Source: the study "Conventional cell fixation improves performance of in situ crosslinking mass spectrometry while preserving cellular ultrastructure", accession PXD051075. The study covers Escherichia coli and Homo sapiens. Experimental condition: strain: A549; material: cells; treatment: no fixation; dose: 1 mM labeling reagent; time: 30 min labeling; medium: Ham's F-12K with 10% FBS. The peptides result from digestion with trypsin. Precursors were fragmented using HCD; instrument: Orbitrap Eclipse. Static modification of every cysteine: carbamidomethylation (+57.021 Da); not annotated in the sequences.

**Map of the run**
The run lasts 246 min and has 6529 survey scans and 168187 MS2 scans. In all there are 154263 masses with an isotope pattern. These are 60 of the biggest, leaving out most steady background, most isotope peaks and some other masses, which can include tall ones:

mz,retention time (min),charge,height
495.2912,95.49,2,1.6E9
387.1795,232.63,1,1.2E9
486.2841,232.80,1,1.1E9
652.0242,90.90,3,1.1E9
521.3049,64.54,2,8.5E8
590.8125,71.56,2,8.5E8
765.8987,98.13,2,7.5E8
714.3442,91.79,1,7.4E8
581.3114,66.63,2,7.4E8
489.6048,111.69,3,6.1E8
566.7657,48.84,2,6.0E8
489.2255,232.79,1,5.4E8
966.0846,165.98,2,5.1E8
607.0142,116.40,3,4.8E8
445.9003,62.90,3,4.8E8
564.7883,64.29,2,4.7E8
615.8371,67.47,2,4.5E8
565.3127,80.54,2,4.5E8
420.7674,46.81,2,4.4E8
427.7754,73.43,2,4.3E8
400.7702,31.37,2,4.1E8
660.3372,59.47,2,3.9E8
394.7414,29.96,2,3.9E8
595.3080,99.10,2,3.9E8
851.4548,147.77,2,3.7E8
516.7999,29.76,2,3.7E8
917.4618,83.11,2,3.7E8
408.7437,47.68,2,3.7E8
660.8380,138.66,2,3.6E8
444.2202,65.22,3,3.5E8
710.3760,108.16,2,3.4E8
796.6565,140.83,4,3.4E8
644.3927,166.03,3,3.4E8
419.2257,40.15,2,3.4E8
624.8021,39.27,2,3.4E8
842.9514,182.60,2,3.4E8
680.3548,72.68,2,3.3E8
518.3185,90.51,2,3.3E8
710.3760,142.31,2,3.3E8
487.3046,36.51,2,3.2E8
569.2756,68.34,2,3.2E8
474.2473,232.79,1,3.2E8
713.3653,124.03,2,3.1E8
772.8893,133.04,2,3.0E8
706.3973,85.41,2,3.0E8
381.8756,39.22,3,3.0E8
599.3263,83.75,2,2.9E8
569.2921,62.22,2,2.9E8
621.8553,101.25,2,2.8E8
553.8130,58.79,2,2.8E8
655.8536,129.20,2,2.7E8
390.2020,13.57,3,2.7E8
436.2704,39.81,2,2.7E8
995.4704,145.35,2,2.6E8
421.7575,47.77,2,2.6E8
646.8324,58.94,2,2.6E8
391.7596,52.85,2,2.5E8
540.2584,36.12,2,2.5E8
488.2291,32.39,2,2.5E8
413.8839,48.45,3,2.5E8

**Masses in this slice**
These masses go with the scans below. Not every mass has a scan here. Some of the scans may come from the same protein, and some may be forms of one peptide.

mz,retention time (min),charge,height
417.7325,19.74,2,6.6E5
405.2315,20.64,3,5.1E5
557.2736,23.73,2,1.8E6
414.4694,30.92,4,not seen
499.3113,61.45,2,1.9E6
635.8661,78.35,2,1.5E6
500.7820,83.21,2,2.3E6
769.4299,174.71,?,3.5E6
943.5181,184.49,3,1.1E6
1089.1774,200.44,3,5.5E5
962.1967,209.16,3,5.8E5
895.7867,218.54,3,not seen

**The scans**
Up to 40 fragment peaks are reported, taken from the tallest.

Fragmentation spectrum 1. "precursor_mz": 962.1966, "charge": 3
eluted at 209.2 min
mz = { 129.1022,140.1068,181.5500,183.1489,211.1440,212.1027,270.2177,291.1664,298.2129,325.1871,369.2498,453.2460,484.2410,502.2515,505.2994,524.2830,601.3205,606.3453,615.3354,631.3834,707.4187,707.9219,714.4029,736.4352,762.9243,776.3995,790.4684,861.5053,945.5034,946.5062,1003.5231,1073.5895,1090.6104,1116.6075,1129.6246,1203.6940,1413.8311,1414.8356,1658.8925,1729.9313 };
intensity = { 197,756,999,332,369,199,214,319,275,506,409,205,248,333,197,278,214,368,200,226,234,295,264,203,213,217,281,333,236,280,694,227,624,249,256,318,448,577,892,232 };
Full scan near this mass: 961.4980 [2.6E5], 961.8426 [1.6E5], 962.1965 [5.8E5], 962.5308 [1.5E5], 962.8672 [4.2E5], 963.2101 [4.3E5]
Suggested sequence: ISDSVLVDIK(+56.03)DTEPLIQTAK(+56.03)TTLGSK - low, 40% / none of these - low, 60%
Protein: T-complex protein 1 subunit epsilon (CCT5, P48643), if the peptide is right
Explained peaks:
ion	m/z
y1-H2O	129.1022
y3	291.1664
b5-H2O	484.2410
b5	502.2515
y5	505.2994
y6	606.3453
b6	615.3354
y13^2+	707.4187
y13^2+ M+1	707.9219
b7	714.4029
b14-NH3^2+	776.3995
y7	790.4684
y8	861.5053
y10-NH3	1073.5895
y10	1090.6104
y11	1203.6940
y13	1413.8311
y13 M+1	1414.8356

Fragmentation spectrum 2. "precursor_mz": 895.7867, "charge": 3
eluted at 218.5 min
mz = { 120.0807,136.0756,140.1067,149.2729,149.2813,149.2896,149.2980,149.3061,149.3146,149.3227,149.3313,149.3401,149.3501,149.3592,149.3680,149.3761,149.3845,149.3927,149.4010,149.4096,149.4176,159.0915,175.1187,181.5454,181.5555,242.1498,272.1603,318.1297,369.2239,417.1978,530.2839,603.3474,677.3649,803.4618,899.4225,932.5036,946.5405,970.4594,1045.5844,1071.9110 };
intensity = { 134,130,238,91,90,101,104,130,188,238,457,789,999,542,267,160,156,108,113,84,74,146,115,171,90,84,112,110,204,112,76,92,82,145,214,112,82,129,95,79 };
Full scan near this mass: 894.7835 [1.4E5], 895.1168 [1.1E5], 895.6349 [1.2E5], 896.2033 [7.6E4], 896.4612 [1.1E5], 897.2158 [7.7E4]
Suggested sequence: WGLPLMALGTAAYWALASGADEAPPR - low, 60% / none of these - low, 40%
Protein: GPI ethanolamine phosphate transferase 3, catalytic subunit (PIGO, Q8TEQ8), if the peptide is right
Explained peaks:
ion	m/z
imm(Y)	136.0756
imm(W)	159.0915
y1	175.1187
y3	369.2239
y9	899.4225
y10	970.4594

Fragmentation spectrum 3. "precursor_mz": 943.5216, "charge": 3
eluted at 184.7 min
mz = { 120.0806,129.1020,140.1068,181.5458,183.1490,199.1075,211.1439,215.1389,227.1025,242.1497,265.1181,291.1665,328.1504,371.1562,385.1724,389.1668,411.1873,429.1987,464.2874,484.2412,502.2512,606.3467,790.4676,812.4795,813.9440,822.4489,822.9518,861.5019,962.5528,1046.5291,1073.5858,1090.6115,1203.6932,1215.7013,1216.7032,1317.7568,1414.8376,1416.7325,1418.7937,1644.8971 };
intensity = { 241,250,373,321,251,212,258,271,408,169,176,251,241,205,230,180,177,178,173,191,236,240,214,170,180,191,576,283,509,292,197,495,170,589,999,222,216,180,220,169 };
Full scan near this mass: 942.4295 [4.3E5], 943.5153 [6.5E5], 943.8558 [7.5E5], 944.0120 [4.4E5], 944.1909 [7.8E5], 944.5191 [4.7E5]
Suggested sequence: ISDSVLVDIKDTEPLIQTAK(+56.03)TTLGSK - low, 40% / none of these - low, 60%
Protein: T-complex protein 1 subunit epsilon (CCT5, P48643), if the peptide is right
Explained peaks:
ion	m/z
y1-H2O	129.1020
y3	291.1665
internal TEP	328.1504
b4-H2O	385.1724
internal SDSV	389.1668
b5-H2O	484.2412
b5	502.2512
y6	606.3467
y7	790.4676
y15-NH3^2+	813.9440
y8	861.5019
y9	962.5528
y10-NH3	1073.5858
y10	1090.6115
y11	1203.6932

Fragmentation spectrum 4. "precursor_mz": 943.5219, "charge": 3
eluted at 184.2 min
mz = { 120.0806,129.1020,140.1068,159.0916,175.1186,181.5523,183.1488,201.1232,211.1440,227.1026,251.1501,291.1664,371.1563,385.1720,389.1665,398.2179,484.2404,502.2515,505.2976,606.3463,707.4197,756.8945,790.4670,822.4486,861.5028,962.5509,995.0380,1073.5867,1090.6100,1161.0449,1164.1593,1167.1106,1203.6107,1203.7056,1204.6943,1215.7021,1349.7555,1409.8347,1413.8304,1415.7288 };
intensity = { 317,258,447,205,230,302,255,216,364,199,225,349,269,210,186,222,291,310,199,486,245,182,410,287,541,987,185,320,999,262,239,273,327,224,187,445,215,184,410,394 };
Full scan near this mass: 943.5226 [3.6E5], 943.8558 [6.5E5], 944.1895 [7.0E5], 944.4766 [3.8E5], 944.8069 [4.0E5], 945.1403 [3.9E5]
Suggested sequence: ISDSVLVDIKDTEPLIQTAK(+56.03)TTLGSK - high, 90%
Protein: T-complex protein 1 subunit epsilon (CCT5, P48643)
Explained peaks:
ion	m/z
y1-H2O	129.1020
internal PL-CO	183.1488
b2	201.1232
internal PL	211.1440
internal EP	227.1026
y3	291.1664
b4-H2O	385.1720
internal SDSV	389.1665
b5-H2O	484.2404
b5	502.2515
y5	505.2976
y6	606.3463
y13^2+	707.4197
b14^2+	756.8945
y7	790.4670
y8	861.5028
y9	962.5509
y10-NH3	1073.5867
y10	1090.6100
y21^2+	1164.1593
y11	1203.7056
y22-H2O^2+	1204.6943
y13	1413.8304
b13	1415.7288

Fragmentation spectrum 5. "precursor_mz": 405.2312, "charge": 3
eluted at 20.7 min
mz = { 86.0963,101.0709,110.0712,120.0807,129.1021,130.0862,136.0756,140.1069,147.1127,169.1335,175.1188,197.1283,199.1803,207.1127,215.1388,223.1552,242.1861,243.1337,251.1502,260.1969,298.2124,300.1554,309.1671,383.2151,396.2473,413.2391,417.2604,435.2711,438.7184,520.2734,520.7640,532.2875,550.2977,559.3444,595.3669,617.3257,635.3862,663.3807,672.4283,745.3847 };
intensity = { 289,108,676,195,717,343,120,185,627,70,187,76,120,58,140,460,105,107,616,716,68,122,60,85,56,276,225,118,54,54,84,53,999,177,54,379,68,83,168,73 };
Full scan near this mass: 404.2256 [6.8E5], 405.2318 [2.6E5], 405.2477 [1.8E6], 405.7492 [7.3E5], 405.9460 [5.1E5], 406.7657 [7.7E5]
Suggested sequence: ILEIQPHHAR - very high, 99%
Protein: GPI ethanolamine phosphate transferase 3, catalytic subunit (PIGO, Q8TEQ8)
Explained peaks:
ion	m/z
imm(L/I)	86.0963
imm(Q)	101.0709
imm(H)	110.0712
y1	175.1188
a2	199.1803
y5^2+	309.1671
y3	383.2151
y4	520.2734
y5	617.3257
y6	745.3847

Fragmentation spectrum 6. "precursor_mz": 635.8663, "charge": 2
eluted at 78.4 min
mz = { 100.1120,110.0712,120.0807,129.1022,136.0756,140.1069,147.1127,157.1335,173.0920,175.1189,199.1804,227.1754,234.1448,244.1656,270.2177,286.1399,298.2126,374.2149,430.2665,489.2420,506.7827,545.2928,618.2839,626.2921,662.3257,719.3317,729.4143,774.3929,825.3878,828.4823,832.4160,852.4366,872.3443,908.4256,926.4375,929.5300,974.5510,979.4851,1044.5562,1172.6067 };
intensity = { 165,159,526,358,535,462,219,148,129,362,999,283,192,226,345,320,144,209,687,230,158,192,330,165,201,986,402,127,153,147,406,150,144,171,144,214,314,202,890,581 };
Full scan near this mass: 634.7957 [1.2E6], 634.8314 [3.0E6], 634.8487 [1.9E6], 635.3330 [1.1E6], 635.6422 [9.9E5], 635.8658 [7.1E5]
Suggested sequence: LIDTVK(+56.03)DPVSK - high, 90%
Protein: Casein kinase II subunit alpha' (CSNK2A2, P19784)
Explained peaks:
ion	m/z
y1-H2O	129.1022
y1	147.1127
a2	199.1804
b2	227.1754
y2	234.1448
y4	430.2665
y5	545.2928
y6	729.4143
y7	828.4823
y8	929.5300
y9	1044.5562

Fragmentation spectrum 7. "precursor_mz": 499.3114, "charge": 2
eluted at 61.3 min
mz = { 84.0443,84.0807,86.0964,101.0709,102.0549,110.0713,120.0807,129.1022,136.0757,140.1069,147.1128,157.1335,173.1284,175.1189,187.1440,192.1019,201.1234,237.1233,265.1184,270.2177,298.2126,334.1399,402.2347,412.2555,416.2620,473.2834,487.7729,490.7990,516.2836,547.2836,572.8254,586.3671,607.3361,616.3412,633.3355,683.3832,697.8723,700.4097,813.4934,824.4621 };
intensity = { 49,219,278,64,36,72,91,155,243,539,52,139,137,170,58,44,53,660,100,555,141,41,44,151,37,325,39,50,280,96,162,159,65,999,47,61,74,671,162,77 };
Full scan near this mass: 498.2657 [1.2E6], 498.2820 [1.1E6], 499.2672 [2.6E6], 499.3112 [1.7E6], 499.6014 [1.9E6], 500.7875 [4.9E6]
Suggested sequence: K(+56.03)LNIGGK(+56.03)R - high, 85% / none of these - very low, 15%
Protein: Ras-related protein Rab-21 (RAB21, Q9UL25)
Explained peaks:
ion	m/z
imm(L/I)	86.0964
a1	157.1335
y1	175.1189
a2	270.2177
b2	298.2126
b3	412.2555
y3	416.2620
y4	473.2834
p-NH3^2+	490.7990
y5	586.3671
y6-NH3	683.3832
y6	700.4097
y7	813.4934

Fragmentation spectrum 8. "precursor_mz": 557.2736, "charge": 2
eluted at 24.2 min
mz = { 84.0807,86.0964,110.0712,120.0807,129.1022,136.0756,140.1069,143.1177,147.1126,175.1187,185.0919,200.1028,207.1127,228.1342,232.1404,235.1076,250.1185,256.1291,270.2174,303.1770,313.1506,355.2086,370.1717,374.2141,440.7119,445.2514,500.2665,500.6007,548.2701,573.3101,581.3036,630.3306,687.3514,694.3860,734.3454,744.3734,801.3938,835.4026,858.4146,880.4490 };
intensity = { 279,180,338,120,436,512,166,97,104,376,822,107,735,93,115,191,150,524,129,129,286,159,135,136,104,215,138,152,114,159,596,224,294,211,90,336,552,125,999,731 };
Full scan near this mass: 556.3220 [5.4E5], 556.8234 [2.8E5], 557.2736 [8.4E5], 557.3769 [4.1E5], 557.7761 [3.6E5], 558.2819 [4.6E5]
Suggested sequence: (+42.01)-AAAGGGGGGAAAAGR - very high, 99%
Protein: Ras-related protein Rab-21 (RAB21, Q9UL25)
Explained peaks:
ion	m/z
y1	175.1187
b2	185.0919
internal AAG	200.1028
a3	228.1342
y2	232.1404
b3	256.1291
y3	303.1770
b4	313.1506
b5	370.1717
y4	374.2141
y5	445.2514
p-H2O^2+	548.2701
y7	573.3101
y8	630.3306
y9	687.3514
y10	744.3734
y11	801.3938
y12	858.4146

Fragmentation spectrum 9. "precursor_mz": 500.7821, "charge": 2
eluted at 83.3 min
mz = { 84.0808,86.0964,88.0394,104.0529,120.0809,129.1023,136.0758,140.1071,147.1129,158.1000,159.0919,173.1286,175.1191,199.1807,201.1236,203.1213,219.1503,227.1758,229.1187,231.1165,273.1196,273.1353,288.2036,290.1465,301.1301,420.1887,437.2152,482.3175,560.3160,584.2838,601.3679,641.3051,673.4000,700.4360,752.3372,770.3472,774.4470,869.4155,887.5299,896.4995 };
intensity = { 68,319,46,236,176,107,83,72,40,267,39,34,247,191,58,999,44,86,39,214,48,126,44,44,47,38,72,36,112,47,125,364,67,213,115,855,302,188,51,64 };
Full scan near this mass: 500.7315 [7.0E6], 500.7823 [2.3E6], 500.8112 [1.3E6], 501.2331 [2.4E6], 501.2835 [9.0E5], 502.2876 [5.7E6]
Suggested sequence: NWVK(+56.03)ELR - moderate, 65% / none of these - very low, 35%
Protein: Ras-related protein Rab-21 (RAB21, Q9UL25) (or a close relative), if the peptide is right
Explained peaks:
ion	m/z
imm(L/I)	86.0964
imm(W)	159.0919
y1	175.1191
a2	273.1353
y2	288.2036
b2	301.1301
y4	601.3679
y5	700.4360

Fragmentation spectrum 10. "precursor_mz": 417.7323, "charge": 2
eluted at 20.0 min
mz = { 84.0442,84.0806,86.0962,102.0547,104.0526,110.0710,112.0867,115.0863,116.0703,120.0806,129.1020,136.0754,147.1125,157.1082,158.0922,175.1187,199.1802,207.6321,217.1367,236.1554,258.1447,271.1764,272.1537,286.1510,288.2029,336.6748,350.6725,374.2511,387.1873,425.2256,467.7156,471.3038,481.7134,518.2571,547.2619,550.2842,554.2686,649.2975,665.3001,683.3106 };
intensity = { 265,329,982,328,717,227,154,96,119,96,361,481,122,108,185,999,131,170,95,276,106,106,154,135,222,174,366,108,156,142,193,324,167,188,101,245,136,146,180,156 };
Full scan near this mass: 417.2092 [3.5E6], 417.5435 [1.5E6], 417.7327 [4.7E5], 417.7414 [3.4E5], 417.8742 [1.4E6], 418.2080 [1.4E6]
Suggested sequence: REGFGIR - high, 90%
Protein: Tumor protein p63-regulated gene 1-like protein (TPRG1L, Q5T0D9)
Explained peaks:
ion	m/z
imm(E-H2O)	84.0442
imm(L/I)	86.0962
imm(E)	102.0547
imm(R-NH3)	112.0867
imm(F)	120.0806
y1-H2O	157.1082
y1-NH3	158.0922
y1	175.1187
y2-NH3	271.1764
b2	286.1510
y2	288.2029
b5	547.2619

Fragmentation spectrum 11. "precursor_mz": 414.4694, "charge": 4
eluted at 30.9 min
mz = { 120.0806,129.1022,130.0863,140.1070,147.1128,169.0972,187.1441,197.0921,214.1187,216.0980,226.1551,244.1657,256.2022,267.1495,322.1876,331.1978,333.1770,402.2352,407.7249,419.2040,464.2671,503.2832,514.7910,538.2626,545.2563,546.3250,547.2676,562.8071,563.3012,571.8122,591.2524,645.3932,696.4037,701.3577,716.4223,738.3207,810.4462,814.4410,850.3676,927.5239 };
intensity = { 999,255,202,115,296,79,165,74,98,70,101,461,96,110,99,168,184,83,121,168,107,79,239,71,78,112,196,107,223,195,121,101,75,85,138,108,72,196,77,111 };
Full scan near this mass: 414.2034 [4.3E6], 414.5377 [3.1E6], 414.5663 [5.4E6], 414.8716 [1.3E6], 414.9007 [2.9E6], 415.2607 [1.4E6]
Suggested sequence: ASEAVSRILEEWHK - high, 90%
Protein: WW domain-containing oxidoreductase (WWOX, Q9NZC7)
Explained peaks:
ion	m/z
y1-H2O	129.1022
y1-NH3	130.0863
y1	147.1128
b8^2+	407.7249
b9^2+	464.2671
b6	545.2563
b7	701.3577
b8	814.4410
b9	927.5239

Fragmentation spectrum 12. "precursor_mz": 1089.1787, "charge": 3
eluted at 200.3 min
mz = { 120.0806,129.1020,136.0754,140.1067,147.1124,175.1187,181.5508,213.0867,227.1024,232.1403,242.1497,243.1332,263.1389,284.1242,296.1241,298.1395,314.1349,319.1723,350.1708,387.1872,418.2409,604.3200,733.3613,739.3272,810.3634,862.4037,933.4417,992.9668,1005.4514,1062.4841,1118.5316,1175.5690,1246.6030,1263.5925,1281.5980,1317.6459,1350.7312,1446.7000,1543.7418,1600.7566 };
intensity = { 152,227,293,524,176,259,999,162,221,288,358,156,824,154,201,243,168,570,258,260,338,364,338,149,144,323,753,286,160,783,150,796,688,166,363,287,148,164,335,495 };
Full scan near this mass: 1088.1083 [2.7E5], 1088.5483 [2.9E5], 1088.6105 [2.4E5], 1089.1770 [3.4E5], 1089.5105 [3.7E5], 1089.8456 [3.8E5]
Suggested sequence: (+56.03)-KSDLFQDDLYPDTAGPEAALEAEEWVSGR - low, 60% / K(+56.03)SDLFQDDLYPDTAGPEAALEAEEWVSGR - very low, 15% / none of these - very low, 25%
The peaks do not settle the modification site.
Protein: Coronin-1B (CORO1B, Q9BR76), if the peptide is right
Explained peaks under the best match:
ion	m/z
imm(F)	120.0806
imm(Y)	136.0754
y1	175.1187
internal PD	213.0867
internal PE	227.1024
y2	232.1403
internal LE	243.1332
internal GPE	284.1242
internal PDT-H2O	296.1241
internal PEA	298.1395
internal PDT	314.1349
y3	319.1723
b3	387.1872
y4	418.2409
y5	604.3200
y6	733.3613
y7	862.4037
y8	933.4417
y19^2+	992.9668
b8	1005.4514
y9	1062.4841
b9	1118.5316
y10	1175.5690
y11	1246.6030
b10-H2O	1263.5925
b10	1281.5980
y12	1317.6459
y14	1543.7418
y15	1600.7566

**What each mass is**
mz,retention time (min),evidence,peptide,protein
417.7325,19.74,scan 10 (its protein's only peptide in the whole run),REGFGIR,TPRG1L (rests on one peptide)
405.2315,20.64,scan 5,ILEIQPHHAR,PIGO
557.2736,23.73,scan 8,(+42.01)-AAAGGGGGGAAAAGR,RAB21
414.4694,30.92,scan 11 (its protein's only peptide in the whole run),ASEAVSRILEEWHK,WWOX (rests on one peptide)
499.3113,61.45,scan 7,K(+56.03)LNIGGK(+56.03)R,RAB21
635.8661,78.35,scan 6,LIDTVK(+56.03)DPVSK,CSNK2A2
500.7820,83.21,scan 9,NWVK(+56.03)ELR (uncertain),"RAB21 (or a close relative), if the peptide is right"
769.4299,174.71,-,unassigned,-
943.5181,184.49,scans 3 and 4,ISDSVLVDIKDTEPLIQTAK(+56.03)TTLGSK,CCT5
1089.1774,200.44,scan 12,(+56.03)-KSDLFQDDLYPDTAGPEAALEAEEWVSGR (uncertain),"CORO1B, if the peptide is right"
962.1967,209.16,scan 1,ISDSVLVDIK(+56.03)DTEPLIQTAK(+56.03)TTLGSK (only a guess),"CCT5, if the peptide is right"
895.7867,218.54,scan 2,WGLPLMALGTAAYWALASGADEAPPR (uncertain),"PIGO, if the peptide is right"

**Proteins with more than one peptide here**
- Scans 7 and 8: 2 peptides of Ras-related protein Rab-21 (RAB21, Q9UL25). These scans cover residues 2-16 and 60-67 of its 225 residues. Scan 9 may belong here too.